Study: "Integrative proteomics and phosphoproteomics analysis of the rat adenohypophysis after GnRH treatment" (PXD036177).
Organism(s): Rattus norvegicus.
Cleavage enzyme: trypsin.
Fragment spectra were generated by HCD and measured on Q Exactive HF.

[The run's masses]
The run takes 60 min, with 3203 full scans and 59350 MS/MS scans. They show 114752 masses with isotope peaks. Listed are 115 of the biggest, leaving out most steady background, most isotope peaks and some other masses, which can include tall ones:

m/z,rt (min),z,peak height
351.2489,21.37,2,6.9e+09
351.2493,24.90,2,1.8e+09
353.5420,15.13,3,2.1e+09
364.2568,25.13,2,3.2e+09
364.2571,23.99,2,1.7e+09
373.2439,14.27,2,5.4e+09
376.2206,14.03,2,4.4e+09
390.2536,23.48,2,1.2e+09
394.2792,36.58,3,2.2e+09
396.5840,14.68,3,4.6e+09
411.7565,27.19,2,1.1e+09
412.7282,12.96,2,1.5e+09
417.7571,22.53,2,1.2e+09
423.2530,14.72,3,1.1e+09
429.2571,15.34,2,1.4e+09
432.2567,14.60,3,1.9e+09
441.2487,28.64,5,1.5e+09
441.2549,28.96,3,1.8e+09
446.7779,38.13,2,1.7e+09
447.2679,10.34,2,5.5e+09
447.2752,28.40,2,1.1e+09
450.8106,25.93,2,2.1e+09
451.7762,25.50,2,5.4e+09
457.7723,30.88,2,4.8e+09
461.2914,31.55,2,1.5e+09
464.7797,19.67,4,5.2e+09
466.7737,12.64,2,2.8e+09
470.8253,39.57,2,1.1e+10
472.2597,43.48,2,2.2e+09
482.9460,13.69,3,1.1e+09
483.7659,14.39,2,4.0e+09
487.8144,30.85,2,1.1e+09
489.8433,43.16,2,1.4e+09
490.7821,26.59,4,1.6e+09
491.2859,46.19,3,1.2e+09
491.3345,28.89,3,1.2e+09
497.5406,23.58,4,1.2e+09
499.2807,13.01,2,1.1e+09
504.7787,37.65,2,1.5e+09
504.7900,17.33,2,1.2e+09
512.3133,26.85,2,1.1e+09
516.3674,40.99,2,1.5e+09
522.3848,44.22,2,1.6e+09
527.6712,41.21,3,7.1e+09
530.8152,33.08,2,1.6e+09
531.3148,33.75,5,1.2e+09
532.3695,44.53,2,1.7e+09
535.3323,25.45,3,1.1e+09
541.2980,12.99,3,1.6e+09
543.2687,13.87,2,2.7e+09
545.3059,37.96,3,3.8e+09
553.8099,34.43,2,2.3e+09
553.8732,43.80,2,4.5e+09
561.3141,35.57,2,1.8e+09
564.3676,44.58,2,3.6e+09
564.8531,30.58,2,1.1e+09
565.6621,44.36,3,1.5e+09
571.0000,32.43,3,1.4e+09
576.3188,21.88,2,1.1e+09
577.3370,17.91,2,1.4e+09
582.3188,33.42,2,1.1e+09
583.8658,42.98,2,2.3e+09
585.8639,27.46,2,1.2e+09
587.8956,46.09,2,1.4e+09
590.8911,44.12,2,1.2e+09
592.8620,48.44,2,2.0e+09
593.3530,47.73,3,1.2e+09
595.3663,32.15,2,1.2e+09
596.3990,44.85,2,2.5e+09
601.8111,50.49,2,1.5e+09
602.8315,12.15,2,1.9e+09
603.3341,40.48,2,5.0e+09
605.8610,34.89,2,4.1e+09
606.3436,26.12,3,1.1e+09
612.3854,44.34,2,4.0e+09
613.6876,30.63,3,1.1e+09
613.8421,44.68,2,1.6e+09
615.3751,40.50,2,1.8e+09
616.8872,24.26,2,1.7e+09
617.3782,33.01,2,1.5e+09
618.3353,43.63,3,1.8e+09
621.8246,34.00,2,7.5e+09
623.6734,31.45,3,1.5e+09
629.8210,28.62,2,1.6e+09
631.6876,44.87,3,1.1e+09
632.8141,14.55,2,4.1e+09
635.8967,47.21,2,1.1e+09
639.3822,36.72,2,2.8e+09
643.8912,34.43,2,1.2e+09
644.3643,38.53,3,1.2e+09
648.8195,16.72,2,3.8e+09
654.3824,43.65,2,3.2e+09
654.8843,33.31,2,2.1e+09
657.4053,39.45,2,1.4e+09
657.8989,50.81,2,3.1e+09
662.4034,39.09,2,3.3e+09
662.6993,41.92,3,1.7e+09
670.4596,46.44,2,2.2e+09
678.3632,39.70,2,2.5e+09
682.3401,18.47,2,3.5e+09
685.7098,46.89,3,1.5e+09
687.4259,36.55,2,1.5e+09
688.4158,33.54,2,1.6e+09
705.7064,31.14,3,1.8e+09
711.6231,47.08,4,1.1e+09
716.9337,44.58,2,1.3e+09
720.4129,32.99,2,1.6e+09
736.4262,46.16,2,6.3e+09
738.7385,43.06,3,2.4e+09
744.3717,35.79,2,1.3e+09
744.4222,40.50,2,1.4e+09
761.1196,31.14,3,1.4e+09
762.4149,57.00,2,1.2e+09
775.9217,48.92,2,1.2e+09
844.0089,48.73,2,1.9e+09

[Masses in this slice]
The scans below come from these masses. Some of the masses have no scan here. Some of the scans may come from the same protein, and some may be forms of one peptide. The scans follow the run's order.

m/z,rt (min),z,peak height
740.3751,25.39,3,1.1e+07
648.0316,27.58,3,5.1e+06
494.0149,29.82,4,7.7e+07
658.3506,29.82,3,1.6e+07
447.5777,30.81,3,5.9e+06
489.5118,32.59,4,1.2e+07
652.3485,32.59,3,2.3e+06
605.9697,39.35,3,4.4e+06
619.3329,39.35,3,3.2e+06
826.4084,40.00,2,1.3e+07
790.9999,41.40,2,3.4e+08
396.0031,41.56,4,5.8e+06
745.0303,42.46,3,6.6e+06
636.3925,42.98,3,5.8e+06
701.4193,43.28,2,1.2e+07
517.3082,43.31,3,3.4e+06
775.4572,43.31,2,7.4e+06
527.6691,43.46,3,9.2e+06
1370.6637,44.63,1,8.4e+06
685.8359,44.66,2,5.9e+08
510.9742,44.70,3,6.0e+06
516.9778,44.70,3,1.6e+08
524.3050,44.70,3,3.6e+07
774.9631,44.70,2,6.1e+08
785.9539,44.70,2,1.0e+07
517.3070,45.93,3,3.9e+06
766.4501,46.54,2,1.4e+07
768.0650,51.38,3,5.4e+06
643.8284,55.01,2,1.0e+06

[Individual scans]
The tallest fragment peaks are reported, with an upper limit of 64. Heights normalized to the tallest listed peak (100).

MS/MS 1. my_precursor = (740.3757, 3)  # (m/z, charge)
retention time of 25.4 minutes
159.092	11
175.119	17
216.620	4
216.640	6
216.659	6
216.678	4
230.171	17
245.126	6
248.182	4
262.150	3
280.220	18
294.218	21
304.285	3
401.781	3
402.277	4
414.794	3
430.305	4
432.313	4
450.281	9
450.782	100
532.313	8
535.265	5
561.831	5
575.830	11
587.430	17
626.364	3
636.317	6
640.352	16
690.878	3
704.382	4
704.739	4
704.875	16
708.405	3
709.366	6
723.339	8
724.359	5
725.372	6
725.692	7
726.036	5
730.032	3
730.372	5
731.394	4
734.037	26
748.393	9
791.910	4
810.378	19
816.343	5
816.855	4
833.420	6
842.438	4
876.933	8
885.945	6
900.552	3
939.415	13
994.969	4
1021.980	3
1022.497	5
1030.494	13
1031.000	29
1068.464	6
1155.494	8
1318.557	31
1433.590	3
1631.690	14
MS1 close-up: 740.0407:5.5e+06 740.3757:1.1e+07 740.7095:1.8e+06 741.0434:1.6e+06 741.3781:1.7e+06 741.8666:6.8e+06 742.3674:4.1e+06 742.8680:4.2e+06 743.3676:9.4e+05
Best hit: (tmt)-K(tmt)PTDYSEESSTSWSR as its M+1 isotope
Probability correct: 99%
Protein: CWF19 like cell cycle control factor 2 (Cwf19l2, A0ABK0M071)
Peak labels: b4++ = 450.782, y11 = 1318.557, p-H2O+++ = 734.037, b1++ = 294.218, y7 = 810.378, b1 = 587.430, intact tag = 230.171, y1 = 175.119, b7++ = 640.352, b8++ = 704.875, y14 = 1631.690, y8 = 939.415, b6++ = 575.830, immonium W = 159.092, b9++ = 748.393, b5++ = 532.313, y10 = 1155.494, y6 = 723.339, b12-H2O++ = 876.933, y2-NH3 = 245.126, b12++ = 885.945, y5 = 636.317, y9 = 1068.464, b11-H2O++ = 833.420, b14++ = 1022.497, y4 = 535.265, y14++ = 816.343, b10++ = 791.910, b11++ = 842.438, y2 = 262.150, b4 = 900.552, y12 = 1433.590

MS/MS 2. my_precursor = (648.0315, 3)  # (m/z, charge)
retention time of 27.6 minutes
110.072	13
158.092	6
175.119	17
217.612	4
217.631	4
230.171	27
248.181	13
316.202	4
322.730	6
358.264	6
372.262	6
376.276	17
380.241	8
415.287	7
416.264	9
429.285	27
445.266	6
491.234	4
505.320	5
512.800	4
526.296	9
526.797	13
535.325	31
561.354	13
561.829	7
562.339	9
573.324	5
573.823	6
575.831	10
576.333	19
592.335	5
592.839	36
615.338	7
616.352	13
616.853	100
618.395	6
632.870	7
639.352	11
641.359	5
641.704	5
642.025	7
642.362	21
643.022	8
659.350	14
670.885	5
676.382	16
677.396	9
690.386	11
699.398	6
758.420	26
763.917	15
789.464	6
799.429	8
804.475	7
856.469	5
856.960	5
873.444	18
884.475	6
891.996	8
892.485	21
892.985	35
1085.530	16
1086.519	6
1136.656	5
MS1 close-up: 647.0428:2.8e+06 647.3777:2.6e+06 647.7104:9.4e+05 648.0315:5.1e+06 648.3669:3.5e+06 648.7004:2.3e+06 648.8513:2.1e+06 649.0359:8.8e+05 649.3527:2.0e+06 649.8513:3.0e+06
Best hit: (tmt)-GK(tmt)VNPDDVGGEALGR
Probability correct: 99%
Protein: Hemoglobin subunit beta-1 (Hbb, P02091) (or a close relative)
Peak labels: b7++ = 592.839, b6++ = 535.325, intact tag = 230.171, b4++ = 429.285, y8 = 758.420, y9 = 873.444, y1 = 175.119, y11 = 1085.530, b11++ = 763.917, y7 = 659.350, b10-H2O++ = 690.386, y4 = 416.264, b12++ = 799.429, p-H2O+++ = 642.025, y1-NH3 = 158.092, b3++ = 372.262, b10++ = 699.398, b2++ = 322.730, b9++ = 670.885

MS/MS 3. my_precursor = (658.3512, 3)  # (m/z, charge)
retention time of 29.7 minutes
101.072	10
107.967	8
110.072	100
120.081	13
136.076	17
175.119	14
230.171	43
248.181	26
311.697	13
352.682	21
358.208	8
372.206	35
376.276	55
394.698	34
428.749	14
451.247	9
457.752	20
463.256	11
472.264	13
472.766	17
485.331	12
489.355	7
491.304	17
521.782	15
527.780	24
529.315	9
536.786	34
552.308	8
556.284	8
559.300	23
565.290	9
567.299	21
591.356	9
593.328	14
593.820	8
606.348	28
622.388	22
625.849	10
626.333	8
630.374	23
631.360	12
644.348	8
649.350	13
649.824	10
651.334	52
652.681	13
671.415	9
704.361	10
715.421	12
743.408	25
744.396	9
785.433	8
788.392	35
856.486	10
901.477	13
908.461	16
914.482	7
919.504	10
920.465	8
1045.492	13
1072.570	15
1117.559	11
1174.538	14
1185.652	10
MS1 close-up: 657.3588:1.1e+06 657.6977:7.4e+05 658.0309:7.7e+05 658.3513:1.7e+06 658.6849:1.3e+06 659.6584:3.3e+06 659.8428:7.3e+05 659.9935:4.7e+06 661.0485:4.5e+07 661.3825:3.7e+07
Best hit: (tmt)-GTFAHLSELHC(cam)DK(tmt)
Probability correct: 99%
Protein: Hemoglobin subunit beta-1 (Hbb, P02091) (or a close relative)
Peak labels: immonium H = 110.072, y1 = 376.276, y3 = 651.334, intact tag = 230.171, b5++ = 372.206, y4 = 788.392, y4++ = 394.698, b8++ = 536.786, b4 = 606.348, b5 = 743.408, b8-H2O++ = 527.780, y2 = 491.304, b8 = 1072.570, b6++ = 428.749, b9++ = 593.328, immonium F = 120.081, p-NH3+++ = 652.681, b7++ = 472.264, y5 = 901.477, y7 = 1117.559, b7-H2O++ = 463.256, b6 = 856.486, b9 = 1185.652, y5++ = 451.247

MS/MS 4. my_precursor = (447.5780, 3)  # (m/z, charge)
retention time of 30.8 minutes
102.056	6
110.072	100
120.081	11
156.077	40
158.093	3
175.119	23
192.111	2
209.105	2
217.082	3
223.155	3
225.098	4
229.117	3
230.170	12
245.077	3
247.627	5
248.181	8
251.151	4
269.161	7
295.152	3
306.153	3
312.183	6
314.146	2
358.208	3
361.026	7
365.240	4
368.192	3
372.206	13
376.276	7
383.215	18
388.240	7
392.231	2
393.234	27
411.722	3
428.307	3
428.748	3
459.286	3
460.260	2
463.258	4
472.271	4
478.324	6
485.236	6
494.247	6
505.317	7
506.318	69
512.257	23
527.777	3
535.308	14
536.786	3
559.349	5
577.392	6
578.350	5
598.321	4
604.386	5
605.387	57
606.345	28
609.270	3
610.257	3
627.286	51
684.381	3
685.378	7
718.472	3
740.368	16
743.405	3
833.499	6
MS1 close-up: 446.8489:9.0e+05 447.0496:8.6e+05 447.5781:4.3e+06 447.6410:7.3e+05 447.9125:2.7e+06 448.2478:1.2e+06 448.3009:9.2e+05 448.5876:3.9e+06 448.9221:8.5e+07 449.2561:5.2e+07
Against scan 3, this peptide measures about 632.32 Da lighter. Recurring here: that scan's b4, b5, b5++, b6++ and b8++. Moved by the same mass: that scan's y4 to 156.077 (y1 here), y5 to 269.161 (y2 here), y7 to 485.236 (y4 here).
Best hit: (tmt)-GTFAHLSELH
Probability correct: 99%
Protein: Hemoglobin subunit beta-1 (Hbb, P02091) (or a close relative)
Peak labels: immonium H = 110.072, y1 = 156.077, b4 = 606.345, b3 = 535.308, b5++ = 372.206, intact tag = 230.170, immonium F = 120.081, y2 = 269.161, b2 = 388.240, immonium E = 102.056, y4 = 485.236, a4 = 578.350, y5 = 598.321, y2-H2O = 251.151, b7-H2O++ = 463.258, b6++ = 428.748, y6++ = 368.192, b5 = 743.405, b8++ = 536.786

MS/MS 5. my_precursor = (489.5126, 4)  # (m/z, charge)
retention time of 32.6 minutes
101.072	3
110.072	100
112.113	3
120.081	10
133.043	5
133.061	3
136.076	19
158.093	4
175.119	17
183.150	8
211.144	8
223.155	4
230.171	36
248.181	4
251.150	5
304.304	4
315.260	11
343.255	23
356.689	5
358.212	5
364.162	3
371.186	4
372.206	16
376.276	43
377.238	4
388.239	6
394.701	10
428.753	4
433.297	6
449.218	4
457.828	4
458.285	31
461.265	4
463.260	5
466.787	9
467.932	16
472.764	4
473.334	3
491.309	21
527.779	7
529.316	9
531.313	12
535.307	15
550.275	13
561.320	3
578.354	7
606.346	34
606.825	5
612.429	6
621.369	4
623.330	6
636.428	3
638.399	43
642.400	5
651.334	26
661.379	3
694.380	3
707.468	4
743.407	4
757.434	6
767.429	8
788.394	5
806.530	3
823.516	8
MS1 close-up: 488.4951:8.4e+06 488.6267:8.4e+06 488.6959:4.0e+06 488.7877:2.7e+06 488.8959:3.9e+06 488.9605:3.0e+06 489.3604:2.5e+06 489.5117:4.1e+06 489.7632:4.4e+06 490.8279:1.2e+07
Relative to scan 3, this peptide measures about 18.01 Da lighter. Shared peaks include that scan's b5, b5++, b6++, y1, y2, y3, y4 and y4++. Shifted by that mass, divided by the ion's charge: scan 3's b7++ to 463.260, b8++ to 527.779.
Best hit: (tmt)-GTFAHLS(-h2o)ELHC(cam)DK(tmt)
Probability correct: 85%
Close rivals: (tmt)-GTFAHLSE(-h2o)LHC(cam)DK(tmt) - 5%
Positional isomers that this scan does not fully resolve.
Protein: Hemoglobin subunit beta-1 (Hbb, P02091) (or a close relative)
Peak labels for the leading candidate: immonium H = 110.072, y1 = 376.276, intact tag = 230.171, b4 = 606.346, y3 = 651.334, y2 = 491.309, b5++ = 372.206, b3 = 535.307, y7++ = 550.275, y4++ = 394.701, immonium F = 120.081, b8++ = 527.779, a4 = 578.354, b2 = 388.239, internal HL = 251.150, y4 = 788.394, y8++ = 606.825, b7++ = 463.260, immonium C(cam) = 133.043, b6++ = 428.753, internal HLS(-h2o)E = 449.218, internal HL-CO = 223.155, b5 = 743.407

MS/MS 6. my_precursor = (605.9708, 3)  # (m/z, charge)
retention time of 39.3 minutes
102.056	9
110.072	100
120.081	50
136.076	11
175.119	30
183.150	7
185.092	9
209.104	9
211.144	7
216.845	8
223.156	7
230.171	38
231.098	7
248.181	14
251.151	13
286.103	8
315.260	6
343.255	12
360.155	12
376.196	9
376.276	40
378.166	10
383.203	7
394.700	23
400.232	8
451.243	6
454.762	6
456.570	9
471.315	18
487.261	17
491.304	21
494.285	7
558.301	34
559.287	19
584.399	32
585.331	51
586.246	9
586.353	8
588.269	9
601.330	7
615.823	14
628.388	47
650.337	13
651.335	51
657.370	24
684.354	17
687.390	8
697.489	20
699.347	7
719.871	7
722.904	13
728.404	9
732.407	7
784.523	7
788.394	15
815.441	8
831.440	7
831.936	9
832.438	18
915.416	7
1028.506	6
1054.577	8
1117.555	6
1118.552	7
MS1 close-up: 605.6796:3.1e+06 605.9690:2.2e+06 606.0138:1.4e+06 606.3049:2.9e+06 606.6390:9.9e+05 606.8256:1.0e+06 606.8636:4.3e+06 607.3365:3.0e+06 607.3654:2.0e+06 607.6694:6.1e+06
Best hit: ETFAHLSELHC(cam)DK(tmt)
Probability correct: 99%
Protein: a variant or close relative of Hemoglobin subunit beta-1 (Hbb, P02091)
Peak labels: immonium H = 110.072, y3 = 651.335, immonium F = 120.081, y1 = 376.276, intact tag = 230.171, y4++ = 394.700, y2 = 491.304, y9++ = 684.354, y4 = 788.394, y8++ = 615.823, internal HL = 251.151, b3-H2O = 360.155, b3 = 378.166, internal AH = 209.104, a1 = 102.056, b8 = 915.416, y7 isotope = 1118.552, b6 = 699.347, y10++ = 719.871, internal HL-CO = 223.156, b2 = 231.098, y7 = 1117.555, y5++ = 451.243, b9 = 1028.506

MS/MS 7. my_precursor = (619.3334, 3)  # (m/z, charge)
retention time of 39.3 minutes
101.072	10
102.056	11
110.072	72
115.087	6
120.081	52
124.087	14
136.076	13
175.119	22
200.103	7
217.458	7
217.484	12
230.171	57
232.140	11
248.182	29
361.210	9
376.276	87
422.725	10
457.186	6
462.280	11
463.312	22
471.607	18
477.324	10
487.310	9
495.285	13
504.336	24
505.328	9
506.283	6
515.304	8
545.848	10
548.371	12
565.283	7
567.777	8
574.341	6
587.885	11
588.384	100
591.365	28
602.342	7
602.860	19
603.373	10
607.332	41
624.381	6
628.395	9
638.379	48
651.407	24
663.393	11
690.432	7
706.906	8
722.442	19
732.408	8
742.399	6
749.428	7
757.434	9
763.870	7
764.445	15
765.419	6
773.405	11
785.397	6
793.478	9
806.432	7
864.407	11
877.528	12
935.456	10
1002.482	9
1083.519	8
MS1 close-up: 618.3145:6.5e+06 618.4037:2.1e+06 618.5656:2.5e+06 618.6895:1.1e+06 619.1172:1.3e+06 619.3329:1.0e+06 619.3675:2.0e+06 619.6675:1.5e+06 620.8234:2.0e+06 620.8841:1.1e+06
Best hit: (tmt)-EFTPC(cam)AQAAFQK(tmt)
Probability correct: 99%
Protein: Hemoglobin subunit beta-1 (Hbb, P02091) (or a close relative)
Peak labels: y1 = 376.276, intact tag = 230.171, immonium F = 120.081, b3 = 607.332, y3 = 651.407, y2 = 504.336, y4 = 722.442, b5 = 864.407, immonium E = 102.056, b6 = 935.456, immonium Q = 101.072, y2-NH3 = 487.310, y5 = 793.478, internal PC(cam)AQ = 457.186, b2 = 506.283

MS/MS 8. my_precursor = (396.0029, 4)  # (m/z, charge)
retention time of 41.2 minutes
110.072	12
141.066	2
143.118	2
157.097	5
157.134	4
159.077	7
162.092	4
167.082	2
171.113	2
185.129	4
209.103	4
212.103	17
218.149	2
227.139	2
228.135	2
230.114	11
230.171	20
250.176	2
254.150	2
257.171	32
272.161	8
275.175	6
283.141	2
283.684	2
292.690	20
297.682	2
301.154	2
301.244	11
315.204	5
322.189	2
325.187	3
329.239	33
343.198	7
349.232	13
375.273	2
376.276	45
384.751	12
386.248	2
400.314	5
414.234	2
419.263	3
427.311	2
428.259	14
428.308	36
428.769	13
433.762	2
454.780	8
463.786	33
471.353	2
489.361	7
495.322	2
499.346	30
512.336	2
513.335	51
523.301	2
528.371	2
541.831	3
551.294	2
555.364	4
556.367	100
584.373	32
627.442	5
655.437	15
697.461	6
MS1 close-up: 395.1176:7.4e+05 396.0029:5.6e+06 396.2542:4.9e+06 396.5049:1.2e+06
Best hit: (tmt)-VVAGVASALAHK(tmt)
Probability correct: 99%
Protein: Hemoglobin subunit beta-1 (Hbb, P02091) (or a close relative)
Peak labels: b4 = 556.367, y2 = 513.335, y1 = 376.276, b2 = 428.308, y7++ = 463.786, b1 = 329.239, y2++ = 257.171, y3 = 584.373, b3 = 499.346, intact tag = 230.171, y3++ = 292.690, internal ASA-H2O = 212.103, b5 = 655.437, y4++ = 349.232, y5++ = 384.751, immonium H = 110.072, a1 = 301.244, internal ASA = 230.114, internal SAL = 272.161, y7-H2O++ = 454.780, internal AS = 159.077, internal ASAL = 343.198, y4 = 697.461, a5 = 627.442, internal GV = 157.097, a2 = 400.314, internal AL-CO = 157.134, internal AH = 209.103, internal AL = 185.129, y9++ = 541.831, y6-H2O++ = 419.263, internal SAL-H2O = 254.150, internal VAG = 228.135, internal VA-CO = 143.118, a4 = 528.371, a3 = 471.353, internal VA = 171.113, internal AS-H2O = 141.066, y2-H2O = 495.322, internal LAH = 322.189

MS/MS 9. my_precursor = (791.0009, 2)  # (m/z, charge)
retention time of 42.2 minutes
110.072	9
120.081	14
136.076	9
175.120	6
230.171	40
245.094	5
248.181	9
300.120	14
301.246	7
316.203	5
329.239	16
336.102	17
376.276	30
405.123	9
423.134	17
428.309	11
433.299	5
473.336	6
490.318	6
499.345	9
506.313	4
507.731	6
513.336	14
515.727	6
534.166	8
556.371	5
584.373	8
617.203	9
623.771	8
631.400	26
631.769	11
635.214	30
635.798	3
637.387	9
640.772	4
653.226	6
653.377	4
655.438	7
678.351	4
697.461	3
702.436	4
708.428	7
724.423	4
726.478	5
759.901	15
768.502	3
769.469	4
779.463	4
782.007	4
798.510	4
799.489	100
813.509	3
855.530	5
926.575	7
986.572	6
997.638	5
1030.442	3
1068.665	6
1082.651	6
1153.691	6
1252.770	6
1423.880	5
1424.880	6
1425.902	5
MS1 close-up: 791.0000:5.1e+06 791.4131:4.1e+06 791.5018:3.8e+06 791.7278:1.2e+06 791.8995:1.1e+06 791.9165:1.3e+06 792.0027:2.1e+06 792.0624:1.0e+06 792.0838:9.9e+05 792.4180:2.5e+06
The same neutral mass as scan 8, at another charge. The peaks in common include scan 8's b2, b3, b4, b5, y1, y2, y3 and y4.
Best hit: (tmt)-VVAGVASALAHK(tmt)
Probability correct: 99%
Protein: Hemoglobin subunit beta-1 (Hbb, P02091) (or a close relative)
Peak labels: intact tag = 230.171, y1 = 376.276, b1 = 329.239, y2 = 513.336, b2 = 428.309, b3 = 499.345, immonium H = 110.072, y3 = 584.373, b5 = 655.438, y7 = 926.575, a1 = 301.246, y10 = 1153.691, y11 = 1252.770, y9 = 1082.651, b10 = 1068.665, b4 = 556.371, y6 = 855.530, b9 = 997.638, b6 = 726.478, p-H2O++ = 782.007, y4 = 697.461, b7 = 813.509, y5 = 768.502

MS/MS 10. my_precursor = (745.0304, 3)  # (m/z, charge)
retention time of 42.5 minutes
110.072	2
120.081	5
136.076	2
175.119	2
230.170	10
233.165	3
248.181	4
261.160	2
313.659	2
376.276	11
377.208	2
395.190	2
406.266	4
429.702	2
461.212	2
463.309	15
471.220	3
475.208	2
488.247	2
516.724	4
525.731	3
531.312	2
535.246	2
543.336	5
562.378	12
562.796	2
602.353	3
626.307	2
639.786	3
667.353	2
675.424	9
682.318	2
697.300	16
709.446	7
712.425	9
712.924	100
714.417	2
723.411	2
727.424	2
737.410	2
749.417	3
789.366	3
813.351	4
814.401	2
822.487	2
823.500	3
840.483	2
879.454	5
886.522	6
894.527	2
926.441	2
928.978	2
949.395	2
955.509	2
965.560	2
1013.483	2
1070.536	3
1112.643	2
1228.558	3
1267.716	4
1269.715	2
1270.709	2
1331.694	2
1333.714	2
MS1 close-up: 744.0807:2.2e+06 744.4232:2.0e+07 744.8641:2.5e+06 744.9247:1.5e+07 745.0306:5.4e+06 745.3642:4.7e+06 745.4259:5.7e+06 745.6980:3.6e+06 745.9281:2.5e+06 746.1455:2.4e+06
Best hit: (tmt)-SHGDYC(cam)TLDDMFVSK(tmt)
Probability correct: 99%
Protein: CWF19 like cell cycle control factor 2 (Cwf19l2, A0ABK0M071)
Peak labels: b10++ = 697.300, y2 = 463.309, y3 = 562.378, y1 = 376.276, intact tag = 230.170, y4 = 709.446, immonium F = 120.081, b7-H2O++ = 516.724, b7++ = 525.731, b9++ = 639.786, y7 = 1070.536, b5 = 789.366, b6++ = 475.208, b4 = 626.307, b5++ = 395.190, immonium H = 110.072, y5 = 840.483, y6 = 955.509, b4++ = 313.659, b6 = 949.395, immonium Y = 136.076

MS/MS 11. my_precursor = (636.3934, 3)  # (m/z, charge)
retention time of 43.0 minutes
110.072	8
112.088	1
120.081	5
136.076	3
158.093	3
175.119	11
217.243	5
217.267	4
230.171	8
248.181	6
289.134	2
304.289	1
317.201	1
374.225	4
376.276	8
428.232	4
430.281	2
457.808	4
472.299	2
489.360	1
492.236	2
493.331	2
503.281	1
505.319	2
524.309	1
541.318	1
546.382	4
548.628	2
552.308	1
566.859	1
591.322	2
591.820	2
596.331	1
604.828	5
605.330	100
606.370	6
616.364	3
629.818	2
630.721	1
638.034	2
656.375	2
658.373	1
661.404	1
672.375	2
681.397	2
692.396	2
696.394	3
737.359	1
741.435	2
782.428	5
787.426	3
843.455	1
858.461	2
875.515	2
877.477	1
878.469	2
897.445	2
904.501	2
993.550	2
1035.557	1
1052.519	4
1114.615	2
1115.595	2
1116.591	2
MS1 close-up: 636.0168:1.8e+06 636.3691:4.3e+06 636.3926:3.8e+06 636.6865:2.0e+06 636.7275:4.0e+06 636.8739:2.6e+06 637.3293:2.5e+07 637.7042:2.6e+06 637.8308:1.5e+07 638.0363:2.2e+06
Best hit: (tmt)-K(tmt)VIN(deam)AFNDGLK(tmt)
Probability correct: 80%
Protein: Hemoglobin subunit beta-1 (Hbb, P02091) (or a close relative), if the peptide is right
Peak labels: intact tag = 230.171, y1 = 376.276, immonium F = 120.081, b4++ = 457.808, y3 = 546.382, y6-H2O = 904.501, b8++ = 681.397, y7 = 993.550, b5++ = 493.331, y2 = 489.360, b6++ = 566.859, p-NH3+++ = 630.721, y4 = 661.404

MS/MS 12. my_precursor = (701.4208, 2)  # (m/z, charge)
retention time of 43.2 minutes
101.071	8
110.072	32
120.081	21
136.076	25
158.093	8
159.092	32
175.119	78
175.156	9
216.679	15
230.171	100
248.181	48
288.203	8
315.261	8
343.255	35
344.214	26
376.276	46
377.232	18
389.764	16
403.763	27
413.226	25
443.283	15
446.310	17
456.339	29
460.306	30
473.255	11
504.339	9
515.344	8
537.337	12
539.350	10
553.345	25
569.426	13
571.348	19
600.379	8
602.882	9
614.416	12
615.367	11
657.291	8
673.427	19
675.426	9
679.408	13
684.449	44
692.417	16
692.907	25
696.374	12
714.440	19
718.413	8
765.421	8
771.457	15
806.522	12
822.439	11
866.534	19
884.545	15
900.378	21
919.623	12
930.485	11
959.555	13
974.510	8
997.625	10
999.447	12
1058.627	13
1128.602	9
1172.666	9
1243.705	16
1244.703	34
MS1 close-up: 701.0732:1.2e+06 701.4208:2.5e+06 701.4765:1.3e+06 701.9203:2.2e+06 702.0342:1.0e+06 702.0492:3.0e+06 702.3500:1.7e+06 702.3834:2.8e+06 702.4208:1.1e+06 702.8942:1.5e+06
Best hit: (tmt)-NVQLSLLTER
Probability correct: 99%
Protein: Double-strand break repair protein MRE11 (Mre11, Q9JIM0)
Peak labels: intact tag = 230.171, y1 = 175.119, b1 = 344.214, p-NH3++ = 692.907, b3 = 571.348, b6-H2O = 866.534, p-H2O++ = 692.417, b5 = 771.457, b6 = 884.545, b2 = 443.283, y8 = 959.555, y9 = 1058.627, b7 = 997.625, y1-NH3 = 158.093, immonium Q = 101.071, y6 = 718.413

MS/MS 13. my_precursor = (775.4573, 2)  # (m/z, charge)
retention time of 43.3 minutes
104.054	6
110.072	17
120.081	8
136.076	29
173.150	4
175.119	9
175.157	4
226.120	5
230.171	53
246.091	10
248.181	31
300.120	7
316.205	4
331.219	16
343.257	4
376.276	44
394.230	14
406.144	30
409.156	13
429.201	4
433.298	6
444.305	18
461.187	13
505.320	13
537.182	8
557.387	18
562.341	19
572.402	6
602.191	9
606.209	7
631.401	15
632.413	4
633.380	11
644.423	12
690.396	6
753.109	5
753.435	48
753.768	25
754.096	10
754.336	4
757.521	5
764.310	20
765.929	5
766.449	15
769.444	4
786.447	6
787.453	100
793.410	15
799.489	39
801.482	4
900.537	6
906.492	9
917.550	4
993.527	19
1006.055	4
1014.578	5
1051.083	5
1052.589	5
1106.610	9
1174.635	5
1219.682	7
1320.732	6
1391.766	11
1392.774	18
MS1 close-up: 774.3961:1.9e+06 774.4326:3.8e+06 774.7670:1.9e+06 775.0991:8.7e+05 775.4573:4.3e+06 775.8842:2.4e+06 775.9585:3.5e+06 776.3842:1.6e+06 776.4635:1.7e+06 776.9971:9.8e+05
Best hit: (tmt)-TLLSLC(cam)GAEK(tmt)
Probability correct: 98%
Protein: ubiquitinyl hydrolase 1 (Usp24, A0A8I6A2B7)
Peak labels: intact tag = 230.171, y1 = 376.276, y7 = 993.527, b2 = 444.305, b3 = 557.387, b1 = 331.219, y5 = 793.410, p-H2O++ = 766.449, y2 = 505.320, b4 = 644.423, y4 = 633.380, y8 = 1106.610, y6 = 906.492, b9 = 1174.635

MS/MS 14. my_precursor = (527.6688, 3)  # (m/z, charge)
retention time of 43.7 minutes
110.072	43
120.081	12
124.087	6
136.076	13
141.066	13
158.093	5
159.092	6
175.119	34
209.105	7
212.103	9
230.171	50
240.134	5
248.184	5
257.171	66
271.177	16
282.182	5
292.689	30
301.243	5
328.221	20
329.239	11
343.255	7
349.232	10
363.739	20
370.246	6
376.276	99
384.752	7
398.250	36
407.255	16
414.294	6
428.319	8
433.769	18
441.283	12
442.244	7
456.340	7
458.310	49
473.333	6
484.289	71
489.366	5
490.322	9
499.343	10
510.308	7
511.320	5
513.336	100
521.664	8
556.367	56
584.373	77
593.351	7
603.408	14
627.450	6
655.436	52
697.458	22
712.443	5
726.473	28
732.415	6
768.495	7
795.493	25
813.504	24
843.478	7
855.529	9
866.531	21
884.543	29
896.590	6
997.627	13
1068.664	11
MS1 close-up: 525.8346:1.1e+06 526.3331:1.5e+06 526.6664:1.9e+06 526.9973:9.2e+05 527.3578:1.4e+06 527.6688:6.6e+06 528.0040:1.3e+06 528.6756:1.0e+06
The same neutral mass as scan 8, in a different charge state, but 3 min later. Recurring here: scan 8's y1, y2, y2++, y3, y3++, y4, y4++ and y5++.
Best hit: (tmt)-VVAGVASALAHK(tmt)
Probability correct: 99%
Protein: Hemoglobin subunit beta-1 (Hbb, P02091) (or a close relative)
Peak labels: y2 = 513.336, y1 = 376.276, y3 = 584.373, y2++ = 257.171, b4 = 556.367, b5 = 655.436, intact tag = 230.171, immonium H = 110.072, y3++ = 292.689, b8 = 884.543, b6 = 726.473, b7-H2O = 795.493, b7 = 813.504, y4 = 697.458, b8-H2O = 866.531, b9 = 997.627, b1 = 329.239, b10 = 1068.664, b3 = 499.343, y4++ = 349.232, y6 = 855.529, p-H2O+++ = 521.664, internal AH = 209.105, y5 = 768.495, y5++ = 384.752, a1 = 301.243

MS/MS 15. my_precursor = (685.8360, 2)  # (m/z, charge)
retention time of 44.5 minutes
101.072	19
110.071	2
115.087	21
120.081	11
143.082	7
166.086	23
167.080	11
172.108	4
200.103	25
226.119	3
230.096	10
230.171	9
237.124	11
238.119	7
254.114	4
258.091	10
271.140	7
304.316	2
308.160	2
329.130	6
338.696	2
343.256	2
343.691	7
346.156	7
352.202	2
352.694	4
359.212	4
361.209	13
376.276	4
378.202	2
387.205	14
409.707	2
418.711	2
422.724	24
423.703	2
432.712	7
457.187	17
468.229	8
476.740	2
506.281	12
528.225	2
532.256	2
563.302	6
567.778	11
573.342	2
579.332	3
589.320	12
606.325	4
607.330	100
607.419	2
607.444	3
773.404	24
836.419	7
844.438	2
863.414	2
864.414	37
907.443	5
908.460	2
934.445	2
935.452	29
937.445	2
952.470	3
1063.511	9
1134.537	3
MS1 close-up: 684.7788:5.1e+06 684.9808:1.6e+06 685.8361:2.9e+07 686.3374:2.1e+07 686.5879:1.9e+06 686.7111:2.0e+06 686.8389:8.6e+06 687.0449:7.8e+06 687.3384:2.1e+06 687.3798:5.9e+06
Against scan 7, the neutral mass is about 485.32 Da lighter. The peaks in common include that scan's b2, b3, b5 and b6. Shifted by that mass: scan 7's y3 to 166.086 (y1 here), y4 to 237.124 (y2 here), y5 to 308.160 (y3 here).
Best hit: (tmt)-EFTPC(cam)AQAAF
Probability correct: 99%
Protein: Hemoglobin subunit beta-1 (Hbb, P02091) (or a close relative)
Peak labels: b3 = 607.330, b5 = 864.414, b6 = 935.452, internal AQ = 200.103, y1 = 166.086, internal AA-CO = 115.087, immonium Q = 101.072, internal PC(cam)AQ = 457.187, b3-H2O = 589.320, b2 = 506.281, immonium F = 120.081, y2 = 237.124, internal PC(cam) = 258.091, internal PC(cam)-CO = 230.096, b7 = 1063.511, intact tag = 230.171, internal AA = 143.082, internal AQA = 271.140, a5 = 836.419, internal PC(cam)A = 329.130, b1 = 359.212, internal AQ-CO = 172.108, b8 = 1134.537, a3 = 579.332, internal PC(cam)AQA = 528.225, y3 = 308.160

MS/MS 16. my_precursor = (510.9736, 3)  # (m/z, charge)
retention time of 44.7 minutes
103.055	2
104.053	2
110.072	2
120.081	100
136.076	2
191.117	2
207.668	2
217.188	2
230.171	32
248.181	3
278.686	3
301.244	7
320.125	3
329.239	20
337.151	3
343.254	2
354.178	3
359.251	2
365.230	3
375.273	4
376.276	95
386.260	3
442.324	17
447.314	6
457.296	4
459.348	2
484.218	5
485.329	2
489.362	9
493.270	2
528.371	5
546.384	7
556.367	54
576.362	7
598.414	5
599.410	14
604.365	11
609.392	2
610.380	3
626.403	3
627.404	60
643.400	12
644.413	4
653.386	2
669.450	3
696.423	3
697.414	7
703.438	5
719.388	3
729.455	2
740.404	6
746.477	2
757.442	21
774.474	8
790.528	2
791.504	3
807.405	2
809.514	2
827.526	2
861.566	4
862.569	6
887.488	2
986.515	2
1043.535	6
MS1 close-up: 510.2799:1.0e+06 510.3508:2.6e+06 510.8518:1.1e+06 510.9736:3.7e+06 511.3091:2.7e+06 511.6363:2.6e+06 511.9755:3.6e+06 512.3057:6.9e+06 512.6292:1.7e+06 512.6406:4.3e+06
Best hit: (tmt)-VINAFND(-h2o)GLK(tmt)
Probability correct: 90%
Protein: Hemoglobin subunit beta-1 (Hbb, P02091) (or a close relative)
Peak labels: immonium F = 120.081, y1 = 376.276, b4 = 627.404, b3 = 556.367, intact tag = 230.171, y5 = 757.442, b1 = 329.239, b2 = 442.324, a4 = 599.410, y4 = 643.400, y2 = 489.362, b5 = 774.474, y3 = 546.384, a1 = 301.244, a3 = 528.371, b4-NH3 = 610.380, a5 = 746.477, y6-NH3 = 887.488, b4-H2O = 609.392, y1-NH3 = 359.251

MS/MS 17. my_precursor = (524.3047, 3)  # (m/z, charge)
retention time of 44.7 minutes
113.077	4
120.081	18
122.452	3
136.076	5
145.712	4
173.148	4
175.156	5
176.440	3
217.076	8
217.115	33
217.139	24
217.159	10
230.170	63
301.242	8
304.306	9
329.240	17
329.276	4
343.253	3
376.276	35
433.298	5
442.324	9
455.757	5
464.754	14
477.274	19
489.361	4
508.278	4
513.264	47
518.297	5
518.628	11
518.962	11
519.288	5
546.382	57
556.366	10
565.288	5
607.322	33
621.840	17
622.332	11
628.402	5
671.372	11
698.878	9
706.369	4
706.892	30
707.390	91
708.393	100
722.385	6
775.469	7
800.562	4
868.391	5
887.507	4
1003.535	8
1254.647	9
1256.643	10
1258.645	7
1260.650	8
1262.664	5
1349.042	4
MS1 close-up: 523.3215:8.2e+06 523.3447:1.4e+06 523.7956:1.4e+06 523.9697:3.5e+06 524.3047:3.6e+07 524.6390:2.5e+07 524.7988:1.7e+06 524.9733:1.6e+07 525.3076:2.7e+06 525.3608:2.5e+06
Compared with scan 16, the neutral mass is about 39.99 Da heavier. The peaks in common include scan 16's b1, b2, b3, y1, y2 and y3.
Best hit: (tmt)-VINAFNDGLK(tmt) with a sodium ion in place of a proton (+21.982 Da); the site is not settled
Probability correct: 90%
Protein: Hemoglobin subunit beta-1 (Hbb, P02091) (or a close relative)
Peak labels: intact tag = 230.170, y3 = 546.382, y1 = 376.276, immonium F = 120.081, b1 = 329.240, y9++ = 621.840, p-NH3+++ isotope = 518.962, p-NH3+++ = 518.628, b3 = 556.366, b2 = 442.324, a1 = 301.242, p-H2O+++ = 518.297, y8++ = 565.288, y2 = 489.361, y7++ = 508.278

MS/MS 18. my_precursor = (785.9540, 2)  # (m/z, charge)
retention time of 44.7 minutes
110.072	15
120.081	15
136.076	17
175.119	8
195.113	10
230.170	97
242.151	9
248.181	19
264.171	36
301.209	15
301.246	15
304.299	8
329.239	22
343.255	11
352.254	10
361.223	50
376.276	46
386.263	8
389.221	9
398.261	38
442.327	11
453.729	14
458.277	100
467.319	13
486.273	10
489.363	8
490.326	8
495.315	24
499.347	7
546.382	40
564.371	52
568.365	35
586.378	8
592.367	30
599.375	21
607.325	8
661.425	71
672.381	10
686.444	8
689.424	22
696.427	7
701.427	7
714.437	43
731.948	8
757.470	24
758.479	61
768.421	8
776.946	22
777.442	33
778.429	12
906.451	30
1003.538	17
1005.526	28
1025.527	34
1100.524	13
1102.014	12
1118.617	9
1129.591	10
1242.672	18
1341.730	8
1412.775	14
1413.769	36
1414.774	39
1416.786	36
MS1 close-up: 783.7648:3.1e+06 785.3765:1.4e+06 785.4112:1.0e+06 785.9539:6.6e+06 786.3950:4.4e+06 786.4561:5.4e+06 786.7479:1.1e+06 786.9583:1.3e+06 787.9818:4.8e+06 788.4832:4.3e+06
Same neutral mass as scan 17, at another charge and at about the same time. The peaks in common include that scan's b1, b2, y1, y2 and y3.
Best hit: (tmt)-VINAFNDGLK(tmt) + a sodium ion in place of a proton (+21.982 Da) (site open)
Probability correct: 90%
Protein: Hemoglobin subunit beta-1 (Hbb, P02091) (or a close relative)
Peak labels: intact tag = 230.170, y1 = 376.276, y3 = 546.382, b7 = 1025.527, p-NH3++ = 777.442, p-H2O++ = 776.946, b1 = 329.239, y9 = 1242.672, immonium F = 120.081, a1 = 301.246, b2 = 442.327, y8 = 1129.591, y2 = 489.363

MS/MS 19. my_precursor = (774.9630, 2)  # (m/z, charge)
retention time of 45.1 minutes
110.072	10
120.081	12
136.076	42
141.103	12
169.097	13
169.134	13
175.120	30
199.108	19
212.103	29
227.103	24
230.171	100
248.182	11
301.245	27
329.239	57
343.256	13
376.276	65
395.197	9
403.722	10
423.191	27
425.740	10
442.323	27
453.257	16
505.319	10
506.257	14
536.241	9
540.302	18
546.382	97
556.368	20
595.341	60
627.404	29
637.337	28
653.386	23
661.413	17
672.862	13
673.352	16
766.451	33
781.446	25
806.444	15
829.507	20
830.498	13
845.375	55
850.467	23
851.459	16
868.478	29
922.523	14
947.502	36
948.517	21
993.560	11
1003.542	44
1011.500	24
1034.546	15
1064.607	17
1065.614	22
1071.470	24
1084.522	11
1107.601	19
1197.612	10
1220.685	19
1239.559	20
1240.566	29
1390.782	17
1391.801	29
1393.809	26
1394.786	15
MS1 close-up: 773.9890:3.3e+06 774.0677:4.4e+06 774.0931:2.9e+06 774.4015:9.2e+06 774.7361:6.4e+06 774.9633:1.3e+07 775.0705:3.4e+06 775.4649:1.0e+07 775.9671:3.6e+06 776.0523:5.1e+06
Compared with scan 16, this peptide measures about 18.01 Da heavier. Recurring here: that scan's b1, b2, b3, b4, y1 and y3. Moved by the same mass: scan 16's y4 to 661.413.
Best hit: (tmt)-VINAFNDGLK(tmt)
Probability correct: 99%
Protein: Hemoglobin subunit beta-1 (Hbb, P02091) (or a close relative)
Peak labels: intact tag = 230.171, y3 = 546.382, y1 = 376.276, b1 = 329.239, b7 = 1003.542, p-NH3++ = 766.451, b4 = 627.404, a1 = 301.245, b2 = 442.323, b3 = 556.368, y9 = 1220.685, y8 = 1107.601, y4 = 661.413, y6 = 922.523, immonium F = 120.081, y7 = 993.560

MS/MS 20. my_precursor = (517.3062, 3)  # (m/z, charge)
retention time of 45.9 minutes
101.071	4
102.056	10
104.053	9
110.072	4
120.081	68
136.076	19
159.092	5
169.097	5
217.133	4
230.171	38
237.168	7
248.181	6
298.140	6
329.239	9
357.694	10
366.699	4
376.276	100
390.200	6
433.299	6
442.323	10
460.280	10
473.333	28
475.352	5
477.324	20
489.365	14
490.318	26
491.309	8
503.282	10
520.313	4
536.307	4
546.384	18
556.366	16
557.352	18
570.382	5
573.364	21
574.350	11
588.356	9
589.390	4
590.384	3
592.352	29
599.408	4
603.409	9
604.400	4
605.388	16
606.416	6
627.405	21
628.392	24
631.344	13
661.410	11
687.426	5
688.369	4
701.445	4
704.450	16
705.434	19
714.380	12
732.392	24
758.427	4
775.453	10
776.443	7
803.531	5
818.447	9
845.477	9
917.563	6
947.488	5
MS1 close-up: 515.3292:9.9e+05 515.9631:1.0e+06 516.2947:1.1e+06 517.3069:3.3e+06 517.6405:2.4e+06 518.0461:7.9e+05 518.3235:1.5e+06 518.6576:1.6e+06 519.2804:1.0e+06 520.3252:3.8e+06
Best hit: (tmt)-VINAFDDGLK(tmt)
Probability correct: 80%
Close rivals: (tmt)-VIN(deam)AFNDGLK(tmt) - 5%
Different peptides fit this precursor.
Protein: Hemoglobin subunit beta-1 (Hbb, P02091) (or a close relative), if the peptide is right
Peak labels for the leading candidate: y1 = 376.276, immonium F = 120.081, intact tag = 230.171, b4 = 627.405, y3 = 546.384, b3 = 556.366, y2 = 489.365, y4 = 661.410, b2 = 442.323, p++ = 775.453, b1 = 329.239, y5 = 776.443, y5-H2O = 758.427, a4 = 599.408
Probable second peptide in the scan: (tmt)-C(cam)LQTLLDTK(tmt) [z=3] - y2 = 477.324, y3 = 592.352, b3 = 631.344, y4 = 705.434, b4 = 732.392, b5 = 845.477

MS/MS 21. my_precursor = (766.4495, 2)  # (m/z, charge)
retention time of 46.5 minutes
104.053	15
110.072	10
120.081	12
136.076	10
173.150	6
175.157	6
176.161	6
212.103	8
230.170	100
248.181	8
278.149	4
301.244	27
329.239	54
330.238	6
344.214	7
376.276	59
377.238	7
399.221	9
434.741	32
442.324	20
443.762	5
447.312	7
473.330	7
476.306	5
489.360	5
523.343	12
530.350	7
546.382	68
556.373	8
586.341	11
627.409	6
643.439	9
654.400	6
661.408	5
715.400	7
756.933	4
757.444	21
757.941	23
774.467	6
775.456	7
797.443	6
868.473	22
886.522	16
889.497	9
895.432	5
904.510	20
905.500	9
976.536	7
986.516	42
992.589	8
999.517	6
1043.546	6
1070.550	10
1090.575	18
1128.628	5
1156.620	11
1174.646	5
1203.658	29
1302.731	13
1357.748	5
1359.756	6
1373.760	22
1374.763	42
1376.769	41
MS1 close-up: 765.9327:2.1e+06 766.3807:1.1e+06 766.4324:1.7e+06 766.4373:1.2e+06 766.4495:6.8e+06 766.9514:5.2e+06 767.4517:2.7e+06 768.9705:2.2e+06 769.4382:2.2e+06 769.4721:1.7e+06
Best hit: (tmt)-VINAFD(-h2o)DGLK(tmt)
Probability correct: 60%
Close rivals: (tmt)-VINAFDD(-h2o)GLK(tmt) - 30%
Positional isomers that this scan does not fully resolve.
Protein: Hemoglobin subunit beta-1 (Hbb, P02091) (or a close relative)
Peak labels for the leading candidate: intact tag = 230.170, y3 = 546.382, y1 = 376.276, b1 = 329.239, b7 = 986.516, y9 = 1203.658, a1 = 301.244, p-NH3++ = 757.941, p-H2O++ = 757.444, b2 = 442.324, y8 = 1090.575, immonium F = 120.081, b9 = 1156.620, y6 = 905.500, y7 = 976.536, b8 = 1043.546, b5 = 774.467, b4 = 627.409, a9 = 1128.628, y2 = 489.360, y4 = 661.408

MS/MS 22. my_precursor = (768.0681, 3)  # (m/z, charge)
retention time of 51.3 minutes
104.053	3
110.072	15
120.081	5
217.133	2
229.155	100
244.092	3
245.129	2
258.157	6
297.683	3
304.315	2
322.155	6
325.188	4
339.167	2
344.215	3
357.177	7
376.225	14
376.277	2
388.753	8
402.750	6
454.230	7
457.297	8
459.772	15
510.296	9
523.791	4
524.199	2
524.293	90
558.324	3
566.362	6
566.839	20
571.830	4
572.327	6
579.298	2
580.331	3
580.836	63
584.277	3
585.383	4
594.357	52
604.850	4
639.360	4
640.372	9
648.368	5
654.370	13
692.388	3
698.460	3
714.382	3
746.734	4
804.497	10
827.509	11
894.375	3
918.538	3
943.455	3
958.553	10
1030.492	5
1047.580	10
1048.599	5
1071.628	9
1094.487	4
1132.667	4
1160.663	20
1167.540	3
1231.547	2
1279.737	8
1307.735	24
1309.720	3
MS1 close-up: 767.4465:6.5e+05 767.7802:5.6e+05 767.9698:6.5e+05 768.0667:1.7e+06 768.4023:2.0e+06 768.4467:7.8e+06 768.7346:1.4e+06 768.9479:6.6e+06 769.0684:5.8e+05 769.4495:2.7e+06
Best hit: (tmt)-EILLEMIHSIQNSQDM(ox)R
Probability correct: 90%
Protein: BAG cochaperone 2 (Bag2, A0ABK0LSR0)
Peak labels: immonium H = 110.072, b5 = 827.509, b6 = 958.553, b7 = 1071.628, y2 = 322.155, y2-CH4SO = 258.157, y9-CH4SO = 1030.492, b9++ = 648.368, p-CH4SO+++ = 746.734, b8++ = 604.850, b3 = 585.383, y9 = 1094.487, b9-H2O++ = 639.360, y8-CH4SO = 943.455, immonium M = 104.053, y7 = 894.375, b4 = 698.460, y10 = 1231.547

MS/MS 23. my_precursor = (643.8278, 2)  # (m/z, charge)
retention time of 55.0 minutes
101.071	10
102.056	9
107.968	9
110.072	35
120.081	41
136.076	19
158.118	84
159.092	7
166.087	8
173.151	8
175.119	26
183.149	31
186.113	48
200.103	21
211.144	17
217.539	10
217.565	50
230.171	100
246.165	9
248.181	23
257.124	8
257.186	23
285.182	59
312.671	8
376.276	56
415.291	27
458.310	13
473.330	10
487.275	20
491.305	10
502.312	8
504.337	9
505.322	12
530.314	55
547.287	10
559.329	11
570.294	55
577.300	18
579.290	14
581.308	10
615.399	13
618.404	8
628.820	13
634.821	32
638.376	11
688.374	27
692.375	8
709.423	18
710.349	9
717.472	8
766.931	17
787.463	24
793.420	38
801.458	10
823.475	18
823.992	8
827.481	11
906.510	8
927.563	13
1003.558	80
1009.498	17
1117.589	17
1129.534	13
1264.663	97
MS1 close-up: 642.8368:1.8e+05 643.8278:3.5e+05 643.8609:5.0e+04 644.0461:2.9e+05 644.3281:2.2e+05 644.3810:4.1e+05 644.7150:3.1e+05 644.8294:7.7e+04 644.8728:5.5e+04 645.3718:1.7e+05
Best hit: unidentified

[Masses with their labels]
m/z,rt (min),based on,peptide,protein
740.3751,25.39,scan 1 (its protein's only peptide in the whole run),(tmt)-K(tmt)PTDYSEESSTSWSR as its M+1 isotope,Cwf19l2 (rests on one peptide)
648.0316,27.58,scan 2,(tmt)-GK(tmt)VNPDDVGGEALGR,Hbb (or a close relative)
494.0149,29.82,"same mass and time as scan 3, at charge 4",(tmt)-GTFAHLSELHC(cam)DK(tmt),Hbb (or a close relative)
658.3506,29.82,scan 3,(tmt)-GTFAHLSELHC(cam)DK(tmt),Hbb (or a close relative)
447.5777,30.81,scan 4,(tmt)-GTFAHLSELH,Hbb (or a close relative)
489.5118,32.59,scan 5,(tmt)-GTFAHLS(-h2o)ELHC(cam)DK(tmt) (site uncertain),Hbb (or a close relative)
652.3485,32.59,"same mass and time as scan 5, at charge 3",(tmt)-GTFAHLS(-h2o)ELHC(cam)DK(tmt) (site uncertain),Hbb (or a close relative)
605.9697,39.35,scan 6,ETFAHLSELHC(cam)DK(tmt),a variant or close relative of Hbb
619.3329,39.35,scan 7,(tmt)-EFTPC(cam)AQAAFQK(tmt),Hbb (or a close relative)
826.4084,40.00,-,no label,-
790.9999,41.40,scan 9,(tmt)-VVAGVASALAHK(tmt),Hbb (or a close relative)
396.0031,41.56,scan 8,(tmt)-VVAGVASALAHK(tmt),Hbb (or a close relative)
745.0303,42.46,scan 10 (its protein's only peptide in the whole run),(tmt)-SHGDYC(cam)TLDDMFVSK(tmt),Cwf19l2 (rests on one peptide)
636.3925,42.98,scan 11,(tmt)-K(tmt)VIN(deam)AFNDGLK(tmt) (uncertain),"Hbb (or a close relative), if the peptide is right"
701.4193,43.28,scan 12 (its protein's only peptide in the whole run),(tmt)-NVQLSLLTER,Mre11 (rests on one peptide)
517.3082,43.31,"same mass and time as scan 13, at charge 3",(tmt)-TLLSLC(cam)GAEK(tmt),Usp24
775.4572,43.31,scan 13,(tmt)-TLLSLC(cam)GAEK(tmt),Usp24
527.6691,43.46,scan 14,(tmt)-VVAGVASALAHK(tmt),Hbb (or a close relative)
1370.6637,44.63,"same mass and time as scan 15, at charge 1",(tmt)-EFTPC(cam)AQAAF,Hbb (or a close relative)
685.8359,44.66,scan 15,(tmt)-EFTPC(cam)AQAAF,Hbb (or a close relative)
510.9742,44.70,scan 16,(tmt)-VINAFND(-h2o)GLK(tmt),Hbb (or a close relative)
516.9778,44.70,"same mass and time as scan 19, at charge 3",(tmt)-VINAFNDGLK(tmt),Hbb (or a close relative)
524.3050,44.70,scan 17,(tmt)-VINAFNDGLK(tmt) with a sodium ion in place of a proton (+21.982 Da); the site is not settled,Hbb (or a close relative)
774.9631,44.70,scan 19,(tmt)-VINAFNDGLK(tmt),Hbb (or a close relative)
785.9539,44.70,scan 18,(tmt)-VINAFNDGLK(tmt) with a sodium ion in place of a proton (+21.982 Da); the site is not settled,Hbb (or a close relative)
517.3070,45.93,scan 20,(tmt)-VINAFDDGLK(tmt) (uncertain),"Hbb (or a close relative), if the peptide is right"
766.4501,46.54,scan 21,(tmt)-VINAFD(-h2o)DGLK(tmt) (site uncertain),Hbb (or a close relative)
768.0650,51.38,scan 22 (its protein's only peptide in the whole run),(tmt)-EILLEMIHSIQNSQDM(ox)R,Bag2 (rests on one peptide)
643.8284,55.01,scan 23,no label,-

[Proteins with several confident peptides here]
- Scans 1 and 10: 2 peptides of CWF19 like cell cycle control factor 2 (Cwf19l2, A0ABK0M071). These scans cover residues 432-446 and 655-669 of its 920 residues.
- Scans 2, 3, 4, 5, 6, 7, 8, 9, 14, 15, 16, 17, 18, 19 and 21: 9 peptides of Hemoglobin subunit beta-1 (Hbb, P02091) or of its close relatives. Scans 11 and 20 may belong here too.